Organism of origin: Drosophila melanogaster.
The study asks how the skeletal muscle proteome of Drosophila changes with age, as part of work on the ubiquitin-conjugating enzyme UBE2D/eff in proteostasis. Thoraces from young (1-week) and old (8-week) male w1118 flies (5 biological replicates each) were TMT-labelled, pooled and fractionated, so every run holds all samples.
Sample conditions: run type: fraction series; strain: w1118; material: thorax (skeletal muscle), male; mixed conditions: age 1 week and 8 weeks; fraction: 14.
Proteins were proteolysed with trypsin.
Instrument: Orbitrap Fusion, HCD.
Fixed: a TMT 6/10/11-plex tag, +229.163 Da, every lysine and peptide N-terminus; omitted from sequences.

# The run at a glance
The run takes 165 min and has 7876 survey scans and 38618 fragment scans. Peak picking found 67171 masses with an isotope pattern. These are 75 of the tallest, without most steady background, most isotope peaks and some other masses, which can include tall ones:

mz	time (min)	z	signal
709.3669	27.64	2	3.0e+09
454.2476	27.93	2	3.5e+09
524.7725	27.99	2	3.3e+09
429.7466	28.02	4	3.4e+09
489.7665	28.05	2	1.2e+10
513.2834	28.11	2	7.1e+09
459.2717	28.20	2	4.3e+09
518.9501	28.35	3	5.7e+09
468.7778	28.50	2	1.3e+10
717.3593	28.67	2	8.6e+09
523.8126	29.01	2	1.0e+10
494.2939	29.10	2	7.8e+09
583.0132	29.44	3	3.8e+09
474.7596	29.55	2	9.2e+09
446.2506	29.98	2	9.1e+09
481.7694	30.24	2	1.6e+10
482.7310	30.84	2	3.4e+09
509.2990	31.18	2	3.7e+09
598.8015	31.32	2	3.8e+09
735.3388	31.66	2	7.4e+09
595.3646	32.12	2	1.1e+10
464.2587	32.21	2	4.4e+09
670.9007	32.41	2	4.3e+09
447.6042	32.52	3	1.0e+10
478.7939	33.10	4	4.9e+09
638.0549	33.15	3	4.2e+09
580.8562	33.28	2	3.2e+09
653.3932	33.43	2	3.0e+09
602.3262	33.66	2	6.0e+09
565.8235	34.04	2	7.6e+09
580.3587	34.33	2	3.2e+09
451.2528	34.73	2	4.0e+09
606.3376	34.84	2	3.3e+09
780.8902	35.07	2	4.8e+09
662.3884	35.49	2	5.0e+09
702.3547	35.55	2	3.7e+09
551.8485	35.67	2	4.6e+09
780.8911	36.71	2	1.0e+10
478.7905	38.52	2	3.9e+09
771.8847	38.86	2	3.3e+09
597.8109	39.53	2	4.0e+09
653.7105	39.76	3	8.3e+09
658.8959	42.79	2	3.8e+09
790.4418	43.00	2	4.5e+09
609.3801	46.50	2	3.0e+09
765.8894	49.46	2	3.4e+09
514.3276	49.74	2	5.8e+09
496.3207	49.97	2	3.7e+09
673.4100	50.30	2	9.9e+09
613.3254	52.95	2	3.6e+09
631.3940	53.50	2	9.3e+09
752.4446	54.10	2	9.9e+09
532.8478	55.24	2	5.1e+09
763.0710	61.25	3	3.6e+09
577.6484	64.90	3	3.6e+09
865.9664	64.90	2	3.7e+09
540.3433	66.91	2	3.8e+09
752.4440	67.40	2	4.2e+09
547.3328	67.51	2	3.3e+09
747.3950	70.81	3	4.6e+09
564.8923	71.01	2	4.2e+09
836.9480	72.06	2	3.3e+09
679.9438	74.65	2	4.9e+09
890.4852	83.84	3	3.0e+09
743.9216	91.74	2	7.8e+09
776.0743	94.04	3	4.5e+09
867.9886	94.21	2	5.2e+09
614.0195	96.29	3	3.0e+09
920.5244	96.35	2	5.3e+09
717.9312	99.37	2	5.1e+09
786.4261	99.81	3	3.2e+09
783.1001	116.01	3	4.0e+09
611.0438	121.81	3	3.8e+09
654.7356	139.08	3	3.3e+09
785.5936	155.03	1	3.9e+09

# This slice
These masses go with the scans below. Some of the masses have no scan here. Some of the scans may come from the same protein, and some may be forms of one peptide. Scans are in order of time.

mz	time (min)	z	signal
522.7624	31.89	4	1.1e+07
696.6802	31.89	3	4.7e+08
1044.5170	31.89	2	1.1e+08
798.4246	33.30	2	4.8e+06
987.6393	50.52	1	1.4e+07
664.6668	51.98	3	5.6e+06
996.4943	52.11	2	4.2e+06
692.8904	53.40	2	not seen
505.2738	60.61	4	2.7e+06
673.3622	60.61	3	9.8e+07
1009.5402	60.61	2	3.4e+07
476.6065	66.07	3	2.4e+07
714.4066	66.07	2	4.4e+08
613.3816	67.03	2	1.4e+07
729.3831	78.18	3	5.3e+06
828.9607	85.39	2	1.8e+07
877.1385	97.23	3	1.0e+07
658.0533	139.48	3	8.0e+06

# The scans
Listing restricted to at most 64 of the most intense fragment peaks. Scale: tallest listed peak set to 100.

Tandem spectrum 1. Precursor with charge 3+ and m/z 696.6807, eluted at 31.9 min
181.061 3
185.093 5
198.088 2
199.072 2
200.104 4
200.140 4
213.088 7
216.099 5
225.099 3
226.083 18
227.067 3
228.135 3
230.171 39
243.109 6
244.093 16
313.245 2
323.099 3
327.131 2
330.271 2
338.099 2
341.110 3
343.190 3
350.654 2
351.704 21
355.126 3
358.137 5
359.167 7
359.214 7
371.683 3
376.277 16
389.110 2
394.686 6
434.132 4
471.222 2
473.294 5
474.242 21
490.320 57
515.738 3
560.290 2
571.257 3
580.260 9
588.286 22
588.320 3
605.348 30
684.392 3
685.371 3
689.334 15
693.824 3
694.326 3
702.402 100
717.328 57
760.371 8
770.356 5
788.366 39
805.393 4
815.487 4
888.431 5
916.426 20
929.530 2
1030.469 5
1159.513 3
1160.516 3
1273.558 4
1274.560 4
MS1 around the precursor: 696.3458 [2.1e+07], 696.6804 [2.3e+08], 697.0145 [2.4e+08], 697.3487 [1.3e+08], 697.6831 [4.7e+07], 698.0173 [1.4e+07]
Sequence: EDNEAQNENLPDNK
Confidence: almost certain
Could also be: none in contention
Protein: Rhea, isoform B (rhea, Q9VSL8)
Ions assigned:
181.061 3 n/a
185.093 5 internal PD-CO
198.088 2 n/a
199.072 2 n/a
200.104 4 internal AQ
200.140 4 internal NL-CO
213.088 7 internal PD
216.099 5 internal NE-CO
225.099 3 n/a
226.083 18 internal NE-H2O
227.067 3 n/a
228.135 3 internal NL
230.171 39 whole tag
243.109 6 internal QN
244.093 16 internal NE
313.245 2 n/a
323.099 3 n/a
327.131 2 internal PDN
330.271 2 n/a
338.099 2 n/a
341.110 3 n/a
343.190 3 y4-NH3²⁺
350.654 2 n/a
351.704 21 y4²⁺
355.126 3 n/a
358.137 5 internal NEN
359.167 7 n/a
359.214 7 b1
371.683 3 n/a
376.277 16 y1
389.110 2 n/a
394.686 6 n/a
434.132 4 n/a
471.222 2 internal NENL
473.294 5 y2-NH3
474.242 21 b2
490.320 57 y2
515.738 3 n/a
560.290 2 a3
571.257 3 b3-NH3
580.260 9 n/a
588.286 22 b3
588.320 3 y3-NH3
605.348 30 y3
684.392 3 y4-H2O
685.371 3 y4-NH3
689.334 15 a4
693.824 3 n/a
694.326 3 n/a
702.402 100 y4
717.328 57 b4
760.371 8 a5
770.356 5 b5-H2O
788.366 39 b5
805.393 4 n/a
815.487 4 y5
888.431 5 a6
916.426 20 b6
929.530 2 y6
1030.469 5 b7
1159.513 3 b8
1160.516 3 b8 13C
1273.558 4 b9
1274.560 4 b9 13C

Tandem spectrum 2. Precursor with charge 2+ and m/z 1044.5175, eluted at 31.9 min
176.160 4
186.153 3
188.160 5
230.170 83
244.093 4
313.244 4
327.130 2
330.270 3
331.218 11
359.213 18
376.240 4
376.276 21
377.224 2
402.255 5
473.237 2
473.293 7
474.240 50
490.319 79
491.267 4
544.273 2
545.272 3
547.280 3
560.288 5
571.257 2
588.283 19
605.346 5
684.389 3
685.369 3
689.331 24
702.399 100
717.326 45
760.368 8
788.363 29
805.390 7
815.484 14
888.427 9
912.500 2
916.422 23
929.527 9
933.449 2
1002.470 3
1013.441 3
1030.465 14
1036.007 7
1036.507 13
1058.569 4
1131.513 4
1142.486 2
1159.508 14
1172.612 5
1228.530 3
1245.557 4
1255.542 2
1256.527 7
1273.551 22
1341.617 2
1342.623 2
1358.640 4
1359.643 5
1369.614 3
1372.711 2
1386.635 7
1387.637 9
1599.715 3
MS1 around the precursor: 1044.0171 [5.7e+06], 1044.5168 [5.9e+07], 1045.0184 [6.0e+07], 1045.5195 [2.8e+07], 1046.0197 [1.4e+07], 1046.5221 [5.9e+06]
The same neutral mass as scan 1, in a different charge state and at about the same time. The peaks in common include that scan's b8, b9, y1, y2, y3, y4, y5 and y6.
Sequence: EDNEAQNENLPDNK
Confidence: almost certain
Could also be: none in contention
Protein: Rhea, isoform B (rhea, Q9VSL8)
Ions assigned:
176.160 4 n/a
186.153 3 n/a
188.160 5 n/a
230.170 83 whole tag
244.093 4 internal NE
313.244 4 n/a
327.130 2 internal PDN
330.270 3 n/a
331.218 11 a1
359.213 18 b1
376.240 4 n/a
376.276 21 y1
377.224 2 n/a
402.255 5 n/a
473.237 2 n/a
473.293 7 y2-NH3
474.240 50 b2
490.319 79 y2
491.267 4 n/a
544.273 2 n/a
545.272 3 n/a
547.280 3 n/a
560.288 5 a3
571.257 2 b3-NH3
588.283 19 b3
605.346 5 y3
684.389 3 y4-H2O
685.369 3 y4-NH3
689.331 24 a4
702.399 100 y4
717.326 45 b4
760.368 8 a5
788.363 29 b5
805.390 7 n/a
815.484 14 y5
888.427 9 a6
912.500 2 y6-NH3
916.422 23 b6
929.527 9 y6
933.449 2 n/a
1002.470 3 a7
1013.441 3 b7-NH3
1030.465 14 b7
1036.007 7 precursor-NH3²⁺
1036.507 13 precursor-NH3²⁺ 13C
1058.569 4 y7
1131.513 4 a8
1142.486 2 b8-NH3
1159.508 14 b8
1172.612 5 y8
1228.530 3 n/a
1245.557 4 a9
1255.542 2 b9-H2O
1256.527 7 b9-NH3
1273.551 22 b9
1341.617 2 n/a
1342.623 2 n/a
1358.640 4 a10
1359.643 5 a10 13C
1369.614 3 b10-NH3
1372.711 2 n/a
1386.635 7 b10
1387.637 9 b10 13C
1599.715 3 n/a

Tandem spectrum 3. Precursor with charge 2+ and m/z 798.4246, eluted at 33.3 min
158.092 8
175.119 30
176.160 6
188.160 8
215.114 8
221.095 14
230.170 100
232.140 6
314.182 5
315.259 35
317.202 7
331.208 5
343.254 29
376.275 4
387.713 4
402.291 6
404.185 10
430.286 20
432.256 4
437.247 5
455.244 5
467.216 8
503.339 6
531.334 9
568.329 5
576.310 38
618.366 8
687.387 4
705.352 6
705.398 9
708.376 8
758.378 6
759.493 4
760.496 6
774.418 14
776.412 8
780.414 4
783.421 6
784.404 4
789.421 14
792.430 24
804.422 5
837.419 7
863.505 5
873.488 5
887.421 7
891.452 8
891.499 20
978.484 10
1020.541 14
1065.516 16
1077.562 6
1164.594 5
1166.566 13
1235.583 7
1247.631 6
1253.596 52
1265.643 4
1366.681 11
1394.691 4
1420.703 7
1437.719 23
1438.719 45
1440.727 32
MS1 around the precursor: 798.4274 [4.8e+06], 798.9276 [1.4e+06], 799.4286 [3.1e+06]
Sequence: ISTSSSVEGSTVGR
Confidence: almost certain
Could also be: none in contention
Protein: Conserved oligomeric Golgi complex subunit 3 (Cog3, Q961G1)
Ions assigned:
158.092 8 y1-NH3
175.119 30 y1
176.160 6 n/a
188.160 8 n/a
215.114 8 y2-NH3
221.095 14 n/a
230.170 100 whole tag
232.140 6 y2
314.182 5 y3-NH3
315.259 35 a1
317.202 7 n/a
331.208 5 y3
343.254 29 b1
376.275 4 n/a
387.713 4 n/a
402.291 6 a2
404.185 10 n/a
430.286 20 b2
432.256 4 y4
437.247 5 n/a
455.244 5 n/a
467.216 8 n/a
503.339 6 a3
531.334 9 b3
568.329 5 n/a
576.310 38 y6
618.366 8 b4
687.387 4 b5-H2O
705.352 6 y7
705.398 9 b5
708.376 8 n/a
758.378 6 n/a
759.493 4 n/a
760.496 6 n/a
774.418 14 b6-H2O
776.412 8 n/a
780.414 4 n/a
783.421 6 n/a
784.404 4 n/a
789.421 14 precursor-H2O²⁺
792.430 24 b6
804.422 5 y8
837.419 7 n/a
863.505 5 a7
873.488 5 b7-H2O
887.421 7 n/a
891.452 8 y9
891.499 20 b7
978.484 10 y10
1020.541 14 b8
1065.516 16 y11
1077.562 6 b9
1164.594 5 b10
1166.566 13 y12
1235.583 7 y13-H2O
1247.631 6 b11-H2O
1253.596 52 y13
1265.643 4 b11
1366.681 11 n/a
1394.691 4 n/a
1420.703 7 n/a
1437.719 23 n/a
1438.719 45 n/a
1440.727 32 n/a

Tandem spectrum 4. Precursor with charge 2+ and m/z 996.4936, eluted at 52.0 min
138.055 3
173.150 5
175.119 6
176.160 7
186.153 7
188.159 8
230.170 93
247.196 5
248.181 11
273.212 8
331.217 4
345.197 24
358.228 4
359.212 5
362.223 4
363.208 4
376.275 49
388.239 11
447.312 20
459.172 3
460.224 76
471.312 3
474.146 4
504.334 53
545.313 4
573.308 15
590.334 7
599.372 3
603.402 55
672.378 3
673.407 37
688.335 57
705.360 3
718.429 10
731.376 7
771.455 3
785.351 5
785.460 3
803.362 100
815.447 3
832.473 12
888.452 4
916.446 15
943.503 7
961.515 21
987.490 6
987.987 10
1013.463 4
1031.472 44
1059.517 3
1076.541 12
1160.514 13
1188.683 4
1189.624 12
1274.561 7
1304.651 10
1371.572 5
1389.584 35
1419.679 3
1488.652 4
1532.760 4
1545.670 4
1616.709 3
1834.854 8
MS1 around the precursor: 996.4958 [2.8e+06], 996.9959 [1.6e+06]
Sequence: DDLDDIDENDVGAK
Confidence: almost certain
Could also be: none in contention
Protein: Cytochrome P450 4g1 (Cyp4g1, Q9V3S0)
Ions assigned:
138.055 3 n/a
173.150 5 n/a
175.119 6 n/a
176.160 7 n/a
186.153 7 n/a
188.159 8 n/a
230.170 93 whole tag
247.196 5 n/a
248.181 11 n/a
273.212 8 n/a
331.217 4 n/a
345.197 24 b1
358.228 4 n/a
359.212 5 n/a
362.223 4 n/a
363.208 4 n/a
376.275 49 y1
388.239 11 n/a
447.312 20 y2
459.172 3 internal DLDD
460.224 76 b2
471.312 3 n/a
474.146 4 internal DEND
504.334 53 y3
545.313 4 a3
573.308 15 b3
590.334 7 n/a
599.372 3 n/a
603.402 55 y4
672.378 3 n/a
673.407 37 n/a
688.335 57 b4
705.360 3 n/a
718.429 10 y5
731.376 7 n/a
771.455 3 n/a
785.351 5 b5-H2O
785.460 3 n/a
803.362 100 b5
815.447 3 y6-NH3
832.473 12 y6
888.452 4 a6
916.446 15 b6
943.503 7 y7-H2O
961.515 21 y7
987.490 6 precursor-H2O²⁺
987.987 10 precursor-NH3²⁺
1013.463 4 b7-H2O
1031.472 44 b7
1059.517 3 y8-NH3
1076.541 12 y8
1160.514 13 b8
1188.683 4 n/a
1189.624 12 y9
1274.561 7 b9
1304.651 10 y10
1371.572 5 b10-H2O
1389.584 35 b10
1419.679 3 y11
1488.652 4 b11
1532.760 4 y12
1545.670 4 b12
1616.709 3 b13
1834.854 8 n/a

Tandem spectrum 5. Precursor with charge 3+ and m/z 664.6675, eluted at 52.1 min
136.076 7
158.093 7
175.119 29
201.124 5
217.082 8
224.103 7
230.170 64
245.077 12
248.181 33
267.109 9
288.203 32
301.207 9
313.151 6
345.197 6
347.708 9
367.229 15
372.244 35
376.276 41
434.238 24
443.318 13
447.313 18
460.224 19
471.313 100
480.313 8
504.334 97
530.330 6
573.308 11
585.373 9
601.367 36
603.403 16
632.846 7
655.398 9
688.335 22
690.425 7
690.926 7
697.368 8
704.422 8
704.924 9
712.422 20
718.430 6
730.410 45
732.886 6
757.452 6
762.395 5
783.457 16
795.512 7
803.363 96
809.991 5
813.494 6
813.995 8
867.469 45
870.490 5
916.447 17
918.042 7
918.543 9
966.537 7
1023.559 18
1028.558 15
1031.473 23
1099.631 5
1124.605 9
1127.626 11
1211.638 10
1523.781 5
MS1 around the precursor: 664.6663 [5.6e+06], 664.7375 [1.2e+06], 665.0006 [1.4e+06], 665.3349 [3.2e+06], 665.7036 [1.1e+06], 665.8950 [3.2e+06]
The same neutral mass as scan 4, at another charge and at about the same time. The peaks in common include that scan's b5, b6, b7, y1, y2, y3, y4 and y5.
Sequence: DDLDDIDENDVGAK
Confidence: almost certain
Could also be: none in contention
Protein: Cytochrome P450 4g1 (Cyp4g1, Q9V3S0)
Ions assigned:
136.076 7 n/a
158.093 7 n/a
175.119 29 n/a
201.124 5 n/a
217.082 8 n/a
224.103 7 n/a
230.170 64 whole tag
245.077 12 n/a
248.181 33 n/a
267.109 9 n/a
288.203 32 n/a
301.207 9 n/a
313.151 6 n/a
345.197 6 b1
347.708 9 n/a
367.229 15 n/a
372.244 35 n/a
376.276 41 y1
434.238 24 n/a
443.318 13 n/a
447.313 18 y2
460.224 19 b2
471.313 100 n/a
480.313 8 n/a
504.334 97 y3
530.330 6 n/a
573.308 11 b3
585.373 9 n/a
601.367 36 n/a
603.403 16 y4
632.846 7 n/a
655.398 9 n/a
688.335 22 b4
690.425 7 n/a
690.926 7 n/a
697.368 8 n/a
704.422 8 n/a
704.924 9 n/a
712.422 20 n/a
718.430 6 y5
730.410 45 n/a
732.886 6 n/a
757.452 6 n/a
762.395 5 n/a
783.457 16 n/a
795.512 7 n/a
803.363 96 b5
809.991 5 n/a
813.494 6 n/a
813.995 8 n/a
867.469 45 n/a
870.490 5 n/a
916.447 17 b6
918.042 7 n/a
918.543 9 n/a
966.537 7 n/a
1023.559 18 n/a
1028.558 15 n/a
1031.473 23 b7
1099.631 5 n/a
1124.605 9 n/a
1127.626 11 n/a
1211.638 10 n/a
1523.781 5 n/a
Apparently also in the isolation window: AAVPSGASTGVHEALELR (3+), giving y1 175.119, y2 288.203, b2 372.244, b3 471.313, y4 530.330, y5 601.367, b5 655.398, b6 712.422, y6 730.410, b7 783.457, y7 867.469, b8 870.490, y8 966.537, y9 1023.559, b10 1028.558, y10 1124.605, b11 1127.626, y11 1211.638, y15 1523.781

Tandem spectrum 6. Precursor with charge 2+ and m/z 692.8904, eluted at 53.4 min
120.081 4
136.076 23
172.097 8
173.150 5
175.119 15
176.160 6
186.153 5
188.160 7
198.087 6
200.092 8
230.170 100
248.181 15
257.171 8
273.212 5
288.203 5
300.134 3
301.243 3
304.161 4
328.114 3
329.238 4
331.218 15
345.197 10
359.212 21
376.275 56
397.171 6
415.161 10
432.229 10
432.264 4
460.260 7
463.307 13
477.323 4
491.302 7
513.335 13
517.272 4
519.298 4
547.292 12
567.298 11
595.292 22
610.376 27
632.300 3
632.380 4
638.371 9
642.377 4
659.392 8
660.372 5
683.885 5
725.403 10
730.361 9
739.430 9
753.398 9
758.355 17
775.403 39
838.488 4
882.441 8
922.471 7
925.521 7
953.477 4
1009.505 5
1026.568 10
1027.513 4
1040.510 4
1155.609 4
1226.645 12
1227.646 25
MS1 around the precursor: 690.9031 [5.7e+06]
Sequence: ETSLDFSK
Confidence: almost certain
Could also be: none in contention
Protein: Conserved oligomeric Golgi complex subunit 3 (Cog3, Q961G1)
Ions assigned:
120.081 4 immonium F
136.076 23 n/a
172.097 8 n/a
173.150 5 n/a
175.119 15 n/a
176.160 6 n/a
186.153 5 n/a
188.160 7 n/a
198.087 6 n/a
200.092 8 n/a
230.170 100 whole tag
248.181 15 n/a
257.171 8 n/a
273.212 5 n/a
288.203 5 n/a
300.134 3 n/a
301.243 3 n/a
304.161 4 n/a
328.114 3 n/a
329.238 4 n/a
331.218 15 a1
345.197 10 n/a
359.212 21 b1
376.275 56 y1
397.171 6 n/a
415.161 10 n/a
432.229 10 n/a
432.264 4 a2
460.260 7 b2
463.307 13 y2
477.323 4 n/a
491.302 7 n/a
513.335 13 n/a
517.272 4 n/a
519.298 4 a3
547.292 12 b3
567.298 11 n/a
595.292 22 n/a
610.376 27 y3
632.300 3 n/a
632.380 4 a4
638.371 9 n/a
642.377 4 n/a
659.392 8 n/a
660.372 5 b4
683.885 5 precursor-H2O²⁺
725.403 10 y4
730.361 9 n/a
739.430 9 n/a
753.398 9 n/a
758.355 17 n/a
775.403 39 b5
838.488 4 y5
882.441 8 n/a
922.471 7 b6
925.521 7 y6
953.477 4 n/a
1009.505 5 b7
1026.568 10 y7
1027.513 4 n/a
1040.510 4 n/a
1155.609 4 n/a
1226.645 12 n/a
1227.646 25 n/a

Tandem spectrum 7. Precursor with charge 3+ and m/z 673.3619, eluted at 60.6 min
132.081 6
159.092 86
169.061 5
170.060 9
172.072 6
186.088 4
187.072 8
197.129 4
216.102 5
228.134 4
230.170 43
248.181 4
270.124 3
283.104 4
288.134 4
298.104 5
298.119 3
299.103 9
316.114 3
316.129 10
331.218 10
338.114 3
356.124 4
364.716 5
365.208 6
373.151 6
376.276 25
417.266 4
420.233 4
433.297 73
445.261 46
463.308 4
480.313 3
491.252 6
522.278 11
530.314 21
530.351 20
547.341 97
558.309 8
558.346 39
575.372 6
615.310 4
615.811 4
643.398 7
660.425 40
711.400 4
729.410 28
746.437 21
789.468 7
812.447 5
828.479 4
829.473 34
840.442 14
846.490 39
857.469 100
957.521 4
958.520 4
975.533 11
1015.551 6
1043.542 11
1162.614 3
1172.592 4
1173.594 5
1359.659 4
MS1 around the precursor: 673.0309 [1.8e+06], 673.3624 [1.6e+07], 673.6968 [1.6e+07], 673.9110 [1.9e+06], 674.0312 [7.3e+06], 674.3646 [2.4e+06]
Sequence: TNINGQWEGELNGK
Confidence: almost certain
Could also be: none in contention
Protein: Adapter molecule Crk (Crk, Q9XYM0)
Ions assigned:
132.081 6 n/a
159.092 86 immonium W
169.061 5 internal EG-H2O
170.060 9 n/a
172.072 6 internal NG
186.088 4 internal GQ
187.072 8 internal EG
197.129 4 n/a
216.102 5 n/a
228.134 4 internal NI
230.170 43 whole tag
248.181 4 n/a
270.124 3 n/a
283.104 4 n/a
288.134 4 internal WE-CO
298.104 5 internal EGE-H2O
298.119 3 internal WE-H2O
299.103 9 n/a
316.114 3 internal EGE
316.129 10 internal WE
331.218 10 b1
338.114 3 n/a
356.124 4 n/a
364.716 5 n/a
365.208 6 n/a
373.151 6 internal WEG
376.276 25 y1
417.266 4 a2
420.233 4 n/a
433.297 73 y2
445.261 46 b2
463.308 4 n/a
480.313 3 n/a
491.252 6 n/a
522.278 11 n/a
530.314 21 y3-NH3
530.351 20 a3
547.341 97 y3
558.309 8 n/a
558.346 39 b3
575.372 6 n/a
615.310 4 n/a
615.811 4 n/a
643.398 7 y4-NH3
660.425 40 y4
711.400 4 b5-H2O
729.410 28 b5
746.437 21 n/a
789.468 7 y5
812.447 5 n/a
828.479 4 y6-H2O
829.473 34 a6
840.442 14 b6-NH3
846.490 39 y6
857.469 100 b6
957.521 4 y7-H2O
958.520 4 y7-H2O 13C
975.533 11 y7
1015.551 6 a7
1043.542 11 b7
1162.614 3 n/a
1172.592 4 b8
1173.594 5 b8 13C
1359.659 4 n/a

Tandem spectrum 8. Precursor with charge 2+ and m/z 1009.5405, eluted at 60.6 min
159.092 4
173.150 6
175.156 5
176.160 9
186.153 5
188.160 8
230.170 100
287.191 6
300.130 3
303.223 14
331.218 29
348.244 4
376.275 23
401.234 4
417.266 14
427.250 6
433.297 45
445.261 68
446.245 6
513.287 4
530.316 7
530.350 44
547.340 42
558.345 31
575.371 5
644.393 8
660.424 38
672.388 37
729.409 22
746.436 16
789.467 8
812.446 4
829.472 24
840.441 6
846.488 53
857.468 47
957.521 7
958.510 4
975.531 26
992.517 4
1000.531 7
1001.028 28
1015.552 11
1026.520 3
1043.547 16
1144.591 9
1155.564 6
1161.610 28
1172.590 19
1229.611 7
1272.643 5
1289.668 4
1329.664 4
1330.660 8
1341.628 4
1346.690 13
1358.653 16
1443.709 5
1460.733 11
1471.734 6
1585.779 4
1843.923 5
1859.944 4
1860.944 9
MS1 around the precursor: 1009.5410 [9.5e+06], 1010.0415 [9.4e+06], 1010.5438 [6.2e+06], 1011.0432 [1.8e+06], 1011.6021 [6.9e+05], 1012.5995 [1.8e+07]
The same neutral mass as scan 7, in a different charge state and at about the same time. The peaks in common include scan 7's b8, y1, y2, y3, y4, y5, y6 and y7.
Sequence: TNINGQWEGELNGK
Confidence: almost certain
Could also be: none in contention
Protein: Adapter molecule Crk (Crk, Q9XYM0)
Ions assigned:
159.092 4 immonium W
173.150 6 n/a
175.156 5 n/a
176.160 9 n/a
186.153 5 n/a
188.160 8 n/a
230.170 100 whole tag
287.191 6 n/a
300.130 3 internal NGQ
303.223 14 a1
331.218 29 b1
348.244 4 n/a
376.275 23 y1
401.234 4 n/a
417.266 14 a2
427.250 6 b2-H2O
433.297 45 y2
445.261 68 b2
446.245 6 n/a
513.287 4 n/a
530.316 7 y3-NH3
530.350 44 a3
547.340 42 y3
558.345 31 b3
575.371 5 n/a
644.393 8 a4
660.424 38 y4
672.388 37 b4
729.409 22 b5
746.436 16 n/a
789.467 8 y5
812.446 4 n/a
829.472 24 a6
840.441 6 b6-NH3
846.488 53 y6
857.468 47 b6
957.521 7 y7-H2O
958.510 4 y7-NH3
975.531 26 y7
992.517 4 n/a
1000.531 7 precursor-H2O²⁺
1001.028 28 precursor-NH3²⁺
1015.552 11 a7
1026.520 3 b7-NH3
1043.547 16 b7
1144.591 9 y8-NH3
1155.564 6 b8-NH3
1161.610 28 y8
1172.590 19 b8
1229.611 7 b9
1272.643 5 y9-NH3
1289.668 4 y9
1329.664 4 y10-NH3
1330.660 8 a10
1341.628 4 b10-NH3
1346.690 13 y10
1358.653 16 b10
1443.709 5 y11-NH3
1460.733 11 y11
1471.734 6 b11
1585.779 4 b12
1843.923 5 n/a
1859.944 4 n/a
1860.944 9 n/a

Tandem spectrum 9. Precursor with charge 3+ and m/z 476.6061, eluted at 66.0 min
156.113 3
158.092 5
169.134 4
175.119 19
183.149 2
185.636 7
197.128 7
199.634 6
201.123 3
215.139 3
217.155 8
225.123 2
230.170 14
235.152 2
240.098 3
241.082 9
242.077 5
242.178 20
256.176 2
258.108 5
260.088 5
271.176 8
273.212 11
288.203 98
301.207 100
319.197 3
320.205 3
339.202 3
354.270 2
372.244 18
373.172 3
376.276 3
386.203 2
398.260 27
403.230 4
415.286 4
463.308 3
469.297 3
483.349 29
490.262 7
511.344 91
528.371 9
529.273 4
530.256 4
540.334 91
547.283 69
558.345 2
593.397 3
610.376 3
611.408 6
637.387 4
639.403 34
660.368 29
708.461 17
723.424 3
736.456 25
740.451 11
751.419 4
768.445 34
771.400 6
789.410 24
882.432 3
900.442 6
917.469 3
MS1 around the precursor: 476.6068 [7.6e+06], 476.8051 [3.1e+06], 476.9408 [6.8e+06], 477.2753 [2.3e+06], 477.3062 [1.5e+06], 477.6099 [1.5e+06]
Sequence: APIQELGSDLR
Confidence: almost certain
Could also be: none in contention
Protein: Rhea, isoform B (rhea, Q9VSL8)
Ions assigned:
156.113 3 n/a
158.092 5 y1-NH3
169.134 4 n/a
175.119 19 y1
183.149 2 n/a
185.636 7 n/a
197.128 7 n/a
199.634 6 n/a
201.123 3 n/a
215.139 3 n/a
217.155 8 n/a
225.123 2 n/a
230.170 14 whole tag
235.152 2 n/a
240.098 3 internal QE-H2O
241.082 9 n/a
242.077 5 internal GSD-H2O
242.178 20 n/a
256.176 2 n/a
258.108 5 internal QE
260.088 5 internal GSD
271.176 8 y2-NH3
273.212 11 a1
288.203 98 y2
301.207 100 b1
319.197 3 n/a
320.205 3 n/a
339.202 3 internal PIQ
354.270 2 n/a
372.244 18 n/a
373.172 3 internal LGSD
376.276 3 n/a
386.203 2 y3-NH3
398.260 27 b2
403.230 4 y3
415.286 4 n/a
463.308 3 n/a
469.297 3 n/a
483.349 29 a3
490.262 7 y4
511.344 91 b3
528.371 9 n/a
529.273 4 y5-H2O
530.256 4 y5-NH3
540.334 91 n/a
547.283 69 y5
558.345 2 n/a
593.397 3 n/a
610.376 3 n/a
611.408 6 a4
637.387 4 n/a
639.403 34 b4
660.368 29 y6
708.461 17 n/a
723.424 3 n/a
736.456 25 n/a
740.451 11 a5
751.419 4 b5-NH3
768.445 34 b5
771.400 6 y7-H2O
789.410 24 y7
882.432 3 n/a
900.442 6 y8-NH3
917.469 3 y8

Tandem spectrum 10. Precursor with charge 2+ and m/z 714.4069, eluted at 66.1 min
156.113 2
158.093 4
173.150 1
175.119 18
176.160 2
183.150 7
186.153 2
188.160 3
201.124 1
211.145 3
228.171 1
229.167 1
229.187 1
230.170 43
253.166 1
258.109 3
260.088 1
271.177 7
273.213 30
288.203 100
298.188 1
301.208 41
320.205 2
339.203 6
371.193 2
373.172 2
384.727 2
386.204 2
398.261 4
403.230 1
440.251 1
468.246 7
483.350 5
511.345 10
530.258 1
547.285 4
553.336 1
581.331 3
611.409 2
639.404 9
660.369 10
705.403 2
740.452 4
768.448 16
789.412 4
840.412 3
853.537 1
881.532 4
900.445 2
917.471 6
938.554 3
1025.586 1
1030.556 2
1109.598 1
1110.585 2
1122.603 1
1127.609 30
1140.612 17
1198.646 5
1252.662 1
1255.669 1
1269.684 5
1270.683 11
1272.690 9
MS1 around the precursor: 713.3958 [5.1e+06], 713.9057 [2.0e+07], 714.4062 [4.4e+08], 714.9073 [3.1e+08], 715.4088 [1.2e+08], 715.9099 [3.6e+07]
The same neutral mass as scan 9, in a different charge state and at about the same time. Recurring here: scan 9's b5, y1, y2, y3, y5, y6, y7 and y8.
Sequence: APIQELGSDLR
Confidence: almost certain
Could also be: none in contention
Protein: Rhea, isoform B (rhea, Q9VSL8)
Ions assigned:
156.113 2 n/a
158.093 4 y1-NH3
173.150 1 n/a
175.119 18 y1
176.160 2 n/a
183.150 7 internal PI-CO
186.153 2 n/a
188.160 3 n/a
201.124 1 n/a
211.145 3 internal PI
228.171 1 n/a
229.167 1 n/a
229.187 1 n/a
230.170 43 whole tag
253.166 1 n/a
258.109 3 internal QE
260.088 1 internal GSD
271.177 7 y2-NH3
273.213 30 a1
288.203 100 y2
298.188 1 n/a
301.208 41 b1
320.205 2 n/a
339.203 6 internal PIQ
371.193 2 internal IQE
373.172 2 internal LGSD
384.727 2 n/a
386.204 2 y3-NH3
398.261 4 b2
403.230 1 y3
440.251 1 n/a
468.246 7 internal PIQE
483.350 5 a3
511.345 10 b3
530.258 1 y5-NH3
547.285 4 y5
553.336 1 n/a
581.331 3 internal PIQEL
611.409 2 a4
639.404 9 b4
660.369 10 y6
705.403 2 precursor-H2O²⁺
740.452 4 a5
768.448 16 b5
789.412 4 y7
840.412 3 n/a
853.537 1 a6
881.532 4 b6
900.445 2 y8-NH3
917.471 6 y8
938.554 3 b7
1025.586 1 b8
1030.556 2 y9
1109.598 1 y10-H2O
1110.585 2 y10-NH3
1122.603 1 b9-H2O
1127.609 30 y10
1140.612 17 b9
1198.646 5 n/a
1252.662 1 n/a
1255.669 1 n/a
1269.684 5 n/a
1270.683 11 n/a
1272.690 9 n/a

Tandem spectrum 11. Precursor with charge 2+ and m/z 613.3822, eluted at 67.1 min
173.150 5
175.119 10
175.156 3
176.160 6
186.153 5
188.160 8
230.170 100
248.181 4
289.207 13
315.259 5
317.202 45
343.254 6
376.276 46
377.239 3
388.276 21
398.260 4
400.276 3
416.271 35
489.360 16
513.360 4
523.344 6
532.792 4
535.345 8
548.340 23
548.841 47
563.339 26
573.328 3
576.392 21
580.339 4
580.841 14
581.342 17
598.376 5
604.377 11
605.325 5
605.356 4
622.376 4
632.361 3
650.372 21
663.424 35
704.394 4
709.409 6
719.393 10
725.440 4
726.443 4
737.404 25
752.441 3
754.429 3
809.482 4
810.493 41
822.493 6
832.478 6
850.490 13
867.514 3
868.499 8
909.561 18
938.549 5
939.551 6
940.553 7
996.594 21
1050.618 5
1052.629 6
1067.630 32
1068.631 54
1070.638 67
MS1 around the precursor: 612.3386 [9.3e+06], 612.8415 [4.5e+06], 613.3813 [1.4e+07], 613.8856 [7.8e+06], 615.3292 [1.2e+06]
Sequence: SVFSSLK
Confidence: almost certain
Could also be: none in contention
Protein: Anoctamin (subdued, A0A0B4JCY1)
Ions assigned:
173.150 5 n/a
175.119 10 n/a
175.156 3 n/a
176.160 6 n/a
186.153 5 n/a
188.160 8 n/a
230.170 100 whole tag
248.181 4 n/a
289.207 13 a1
315.259 5 n/a
317.202 45 b1
343.254 6 n/a
376.276 46 y1
377.239 3 n/a
388.276 21 a2
398.260 4 b2-H2O
400.276 3 n/a
416.271 35 b2
489.360 16 y2
513.360 4 n/a
523.344 6 n/a
532.792 4 n/a
535.345 8 a3
548.340 23 n/a
548.841 47 n/a
563.339 26 b3
573.328 3 n/a
576.392 21 y3
580.339 4 n/a
580.841 14 n/a
581.342 17 n/a
598.376 5 n/a
604.377 11 precursor-H2O²⁺
605.325 5 n/a
605.356 4 n/a
622.376 4 a4
632.361 3 b4-H2O
650.372 21 b4
663.424 35 y4
704.394 4 n/a
709.409 6 a5
719.393 10 b5-H2O
725.440 4 n/a
726.443 4 n/a
737.404 25 b5
752.441 3 n/a
754.429 3 n/a
809.482 4 n/a
810.493 41 y5
822.493 6 a6
832.478 6 b6-H2O
850.490 13 b6
867.514 3 n/a
868.499 8 n/a
909.561 18 y6
938.549 5 n/a
939.551 6 n/a
940.553 7 n/a
996.594 21 n/a
1050.618 5 n/a
1052.629 6 n/a
1067.630 32 n/a
1068.631 54 n/a
1070.638 67 n/a

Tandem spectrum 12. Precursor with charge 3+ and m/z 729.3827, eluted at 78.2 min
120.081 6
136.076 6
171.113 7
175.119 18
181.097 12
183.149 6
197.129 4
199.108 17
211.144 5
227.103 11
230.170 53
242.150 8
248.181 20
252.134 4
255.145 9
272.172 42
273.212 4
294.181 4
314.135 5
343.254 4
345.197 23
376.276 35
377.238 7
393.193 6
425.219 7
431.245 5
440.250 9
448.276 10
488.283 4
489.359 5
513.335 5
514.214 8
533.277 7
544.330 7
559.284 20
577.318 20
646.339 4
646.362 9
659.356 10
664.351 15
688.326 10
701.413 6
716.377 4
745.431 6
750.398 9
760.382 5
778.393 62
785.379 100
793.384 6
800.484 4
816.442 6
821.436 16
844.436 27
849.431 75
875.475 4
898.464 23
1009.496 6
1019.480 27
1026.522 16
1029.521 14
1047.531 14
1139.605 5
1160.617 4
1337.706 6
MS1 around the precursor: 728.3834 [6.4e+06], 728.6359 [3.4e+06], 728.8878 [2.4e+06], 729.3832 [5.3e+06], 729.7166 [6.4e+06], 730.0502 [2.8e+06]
Sequence: FAESNAPTLQLPESAEPR
Confidence: almost certain
Could also be: none in contention
Protein: Anoctamin (subdued, A0A0B4JCY1)
Ions assigned:
120.081 6 immonium F
136.076 6 n/a
171.113 7 internal PT-CO
175.119 18 y1
181.097 12 internal PT-H2O
183.149 6 internal LP-CO
197.129 4 n/a
199.108 17 internal PT
211.144 5 internal LP
227.103 11 internal PE
230.170 53 whole tag
242.150 8 internal LQ
248.181 20 n/a
252.134 4 n/a
255.145 9 y2-NH3
272.172 42 y2
273.212 4 n/a
294.181 4 n/a
314.135 5 internal PES
343.254 4 n/a
345.197 23 n/a
376.276 35 n/a
377.238 7 b1
393.193 6 y7²⁺
425.219 7 n/a
431.245 5 n/a
440.250 9 internal PTLQ
448.276 10 b2
488.283 4 n/a
489.359 5 n/a
513.335 5 n/a
514.214 8 internal PESAE
533.277 7 n/a
544.330 7 n/a
559.284 20 y5
577.318 20 b3
646.339 4 b4-H2O
646.362 9 n/a
659.356 10 n/a
664.351 15 b4
688.326 10 y6
701.413 6 n/a
716.377 4 n/a
745.431 6 n/a
750.398 9 a5
760.382 5 b5-H2O
778.393 62 b5
785.379 100 y7
793.384 6 n/a
800.484 4 n/a
816.442 6 n/a
821.436 16 a6
844.436 27 n/a
849.431 75 b6
875.475 4 n/a
898.464 23 y8
1009.496 6 y9-NH3
1019.480 27 n/a
1026.522 16 y9
1029.521 14 b8-H2O
1047.531 14 b8
1139.605 5 y10
1160.617 4 b9
1337.706 6 y12

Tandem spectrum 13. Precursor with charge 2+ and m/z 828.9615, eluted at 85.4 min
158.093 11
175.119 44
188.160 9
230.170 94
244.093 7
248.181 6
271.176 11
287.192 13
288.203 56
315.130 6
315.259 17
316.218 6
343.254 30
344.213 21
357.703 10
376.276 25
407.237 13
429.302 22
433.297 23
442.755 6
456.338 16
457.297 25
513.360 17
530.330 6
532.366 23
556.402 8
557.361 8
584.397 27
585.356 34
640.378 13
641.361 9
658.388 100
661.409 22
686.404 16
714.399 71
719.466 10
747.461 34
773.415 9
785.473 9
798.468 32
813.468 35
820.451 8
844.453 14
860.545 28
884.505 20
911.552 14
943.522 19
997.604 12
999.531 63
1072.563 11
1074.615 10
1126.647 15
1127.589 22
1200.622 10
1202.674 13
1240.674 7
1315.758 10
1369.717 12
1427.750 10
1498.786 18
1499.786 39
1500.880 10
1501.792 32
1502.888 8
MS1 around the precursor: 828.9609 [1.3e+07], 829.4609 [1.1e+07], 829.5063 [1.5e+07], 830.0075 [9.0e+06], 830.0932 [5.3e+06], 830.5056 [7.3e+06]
Sequence: GGLQEVADQLELR
Confidence: almost certain
Could also be: none in contention
Protein: poly(A)-specific ribonuclease (Pop2, X2JCC3)
Ions assigned:
158.093 11 y1-NH3
175.119 44 y1
188.160 9 n/a
230.170 94 whole tag
244.093 7 internal DQ
248.181 6 n/a
271.176 11 y2-NH3
287.192 13 b1
288.203 56 y2
315.130 6 internal ADQ
315.259 17 n/a
316.218 6 a2
343.254 30 n/a
344.213 21 b2
357.703 10 n/a
376.276 25 n/a
407.237 13 n/a
429.302 22 a3
433.297 23 n/a
442.755 6 n/a
456.338 16 n/a
457.297 25 b3
513.360 17 n/a
530.330 6 y4
532.366 23 n/a
556.402 8 n/a
557.361 8 a4
584.397 27 n/a
585.356 34 b4
640.378 13 y5-H2O
641.361 9 y5-NH3
658.388 100 y5
661.409 22 n/a
686.404 16 a5
714.399 71 b5
719.466 10 n/a
747.461 34 n/a
773.415 9 y6
785.473 9 a6
798.468 32 n/a
813.468 35 b6
820.451 8 precursor-NH3²⁺
844.453 14 y7
860.545 28 n/a
884.505 20 b7
911.552 14 n/a
943.522 19 y8
997.604 12 n/a
999.531 63 b8
1072.563 11 y9
1074.615 10 n/a
1126.647 15 n/a
1127.589 22 b9
1200.622 10 y10
1202.674 13 n/a
1240.674 7 b10
1315.758 10 n/a
1369.717 12 b11
1427.750 10 n/a
1498.786 18 n/a
1499.786 39 n/a
1500.880 10 n/a
1501.792 32 n/a
1502.888 8 n/a
Apparently also in the isolation window: LLGAYLHEVGK (2+), giving y1 376.276, y2 433.297, b2 456.338, b3 513.360, y3 532.366, b4 584.397, y4 661.409, b5 747.461, y5 798.468, b6 860.545, y6 911.552, b7 997.604, y7 1074.615, b8 1126.647, y9 1202.674, y10 1315.758

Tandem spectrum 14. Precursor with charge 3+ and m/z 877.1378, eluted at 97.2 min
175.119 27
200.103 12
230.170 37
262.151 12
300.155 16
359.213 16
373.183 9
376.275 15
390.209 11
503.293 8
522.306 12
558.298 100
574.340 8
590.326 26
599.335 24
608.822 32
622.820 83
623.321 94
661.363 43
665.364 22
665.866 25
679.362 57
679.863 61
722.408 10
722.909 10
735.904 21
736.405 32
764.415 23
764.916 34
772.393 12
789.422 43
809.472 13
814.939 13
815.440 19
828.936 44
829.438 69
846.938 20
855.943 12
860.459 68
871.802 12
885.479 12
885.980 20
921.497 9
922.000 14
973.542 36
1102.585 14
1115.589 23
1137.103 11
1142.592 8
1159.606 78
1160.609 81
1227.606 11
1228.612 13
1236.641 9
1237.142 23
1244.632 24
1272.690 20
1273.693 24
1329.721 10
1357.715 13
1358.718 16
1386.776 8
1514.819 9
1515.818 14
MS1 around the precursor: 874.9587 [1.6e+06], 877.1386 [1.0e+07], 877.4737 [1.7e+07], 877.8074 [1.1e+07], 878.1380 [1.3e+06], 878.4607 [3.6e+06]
Sequence: ETRPLSSDELIGELAQASLQSR
Confidence: almost certain
Could also be: none in contention
Protein: UV excision repair protein RAD23 (Rad23, Q9XZE0)
Ions assigned:
175.119 27 y1
200.103 12 internal AQ
230.170 37 whole tag
262.151 12 y2
300.155 16 internal IGE
359.213 16 b1
373.183 9 y3-NH3
376.275 15 n/a
390.209 11 y3
503.293 8 y4
522.306 12 n/a
558.298 100 b8²⁺
574.340 8 n/a
590.326 26 y5
599.335 24 b3-NH3
608.822 32 n/a
622.820 83 b9²⁺
623.321 94 b9²⁺ 13C
661.363 43 y6
665.364 22 n/a
665.866 25 n/a
679.362 57 b10²⁺
679.863 61 b10²⁺ 13C
722.408 10 n/a
722.909 10 n/a
735.904 21 b11²⁺
736.405 32 b11²⁺ 13C
764.415 23 b12²⁺
764.916 34 b12²⁺ 13C
772.393 12 y7-NH3
789.422 43 y7
809.472 13 b5-NH3
814.939 13 n/a
815.440 19 n/a
828.936 44 b13²⁺
829.438 69 b13²⁺ 13C
846.938 20 n/a
855.943 12 n/a
860.459 68 y8
871.802 12 n/a
885.479 12 b14²⁺
885.980 20 b14²⁺ 13C
921.497 9 n/a
922.000 14 n/a
973.542 36 y9
1102.585 14 y10
1115.589 23 b8
1137.103 11 n/a
1142.592 8 n/a
1159.606 78 y11
1160.609 81 y11 13C
1227.606 11 b9-NH3
1228.612 13 b9-NH3 13C
1236.641 9 n/a
1237.142 23 n/a
1244.632 24 b9
1272.690 20 y12
1273.693 24 y12 13C
1329.721 10 a10
1357.715 13 b10
1358.718 16 b10 13C
1386.776 8 n/a
1514.819 9 y14
1515.818 14 y14 13C

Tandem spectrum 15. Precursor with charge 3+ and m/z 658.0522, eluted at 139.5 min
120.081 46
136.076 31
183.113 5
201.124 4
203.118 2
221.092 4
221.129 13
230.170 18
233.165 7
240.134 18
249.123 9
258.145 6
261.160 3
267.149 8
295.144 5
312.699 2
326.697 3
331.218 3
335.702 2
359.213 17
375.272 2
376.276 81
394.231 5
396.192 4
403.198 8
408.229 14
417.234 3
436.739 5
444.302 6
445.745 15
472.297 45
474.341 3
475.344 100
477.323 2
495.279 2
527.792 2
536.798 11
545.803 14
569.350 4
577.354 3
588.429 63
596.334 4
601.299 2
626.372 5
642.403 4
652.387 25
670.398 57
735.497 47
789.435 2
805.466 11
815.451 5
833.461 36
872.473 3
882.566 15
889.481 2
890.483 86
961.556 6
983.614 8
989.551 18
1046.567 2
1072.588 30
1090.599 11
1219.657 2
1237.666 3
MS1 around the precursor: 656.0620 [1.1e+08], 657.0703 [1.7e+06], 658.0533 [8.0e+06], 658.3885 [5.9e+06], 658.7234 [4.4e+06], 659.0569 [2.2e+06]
Sequence: ELPTYGVTFFLVK
Confidence: highly likely
Could also be: none in contention
Protein: Rhea, isoform B (rhea, Q9VSL8)
Ions assigned:
120.081 46 immonium F
136.076 31 immonium Y
183.113 5 internal VT-H2O
201.124 4 internal VT
203.118 2 n/a
221.092 4 internal YG
221.129 13 internal TF-CO
230.170 18 whole tag
233.165 7 internal FL-CO
240.134 18 internal GVT-H2O
249.123 9 internal TF
258.145 6 internal GVT
261.160 3 internal FL
267.149 8 internal FF-CO
295.144 5 internal FF
312.699 2 n/a
326.697 3 n/a
331.218 3 a1
335.702 2 n/a
359.213 17 b1
375.272 2 n/a
376.276 81 y1
394.231 5 n/a
396.192 4 internal TFF
403.198 8 n/a
408.229 14 internal FFL
417.234 3 n/a
436.739 5 n/a
444.302 6 a2
445.745 15 n/a
472.297 45 b2
474.341 3 n/a
475.344 100 y2
477.323 2 n/a
495.279 2 n/a
527.792 2 n/a
536.798 11 n/a
545.803 14 n/a
569.350 4 b3
577.354 3 n/a
588.429 63 y3
596.334 4 n/a
601.299 2 n/a
626.372 5 n/a
642.403 4 a4
652.387 25 precursor-NH3³⁺
670.398 57 b4
735.497 47 y4
789.435 2 n/a
805.466 11 a5
815.451 5 b5-H2O
833.461 36 b5
872.473 3 b6-H2O
882.566 15 y5
889.481 2 n/a
890.483 86 b6
961.556 6 a7
983.614 8 y6
989.551 18 b7
1046.567 2 n/a
1072.588 30 b8-H2O
1090.599 11 b8
1219.657 2 b9-H2O
1237.666 3 b9

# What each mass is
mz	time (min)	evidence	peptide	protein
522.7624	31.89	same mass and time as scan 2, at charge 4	EDNEAQNENLPDNK	rhea
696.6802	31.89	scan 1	EDNEAQNENLPDNK	rhea
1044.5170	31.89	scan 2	EDNEAQNENLPDNK	rhea
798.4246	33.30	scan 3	ISTSSSVEGSTVGR	Cog3
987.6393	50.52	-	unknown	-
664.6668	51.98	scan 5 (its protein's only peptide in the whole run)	DDLDDIDENDVGAK	Cyp4g1 (rests on one peptide)
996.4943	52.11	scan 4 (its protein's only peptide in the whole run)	DDLDDIDENDVGAK	Cyp4g1 (rests on one peptide)
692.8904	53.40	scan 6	ETSLDFSK	Cog3
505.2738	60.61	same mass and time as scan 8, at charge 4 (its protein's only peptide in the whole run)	TNINGQWEGELNGK	Crk (rests on one peptide)
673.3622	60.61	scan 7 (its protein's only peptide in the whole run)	TNINGQWEGELNGK	Crk (rests on one peptide)
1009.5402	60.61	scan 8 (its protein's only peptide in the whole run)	TNINGQWEGELNGK	Crk (rests on one peptide)
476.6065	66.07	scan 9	APIQELGSDLR	rhea
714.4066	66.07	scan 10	APIQELGSDLR	rhea
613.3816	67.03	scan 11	SVFSSLK	subdued
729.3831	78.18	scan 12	FAESNAPTLQLPESAEPR	subdued
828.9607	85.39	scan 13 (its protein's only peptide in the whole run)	GGLQEVADQLELR	Pop2 (rests on one peptide)
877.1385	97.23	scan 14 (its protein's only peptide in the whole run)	ETRPLSSDELIGELAQASLQSR	Rad23 (rests on one peptide)
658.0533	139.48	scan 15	ELPTYGVTFFLVK	rhea

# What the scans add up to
- Scans 1, 2, 9, 10 and 15: 3 peptides of Rhea, isoform B (rhea, Q9VSL8). These scans cover residues 134-147, 313-325 and 536-546 of its 2836 residues.
- Scans 3 and 6: 2 peptides of Conserved oligomeric Golgi complex subunit 3 (Cog3, Q961G1). These scans cover residues 622-629 and 840-853 of its 905 residues.
- Scans 11 and 12: 2 peptides of Anoctamin (subdued, A0A0B4JCY1). These scans cover residues 110-127 and 302-308 of its 1099 residues.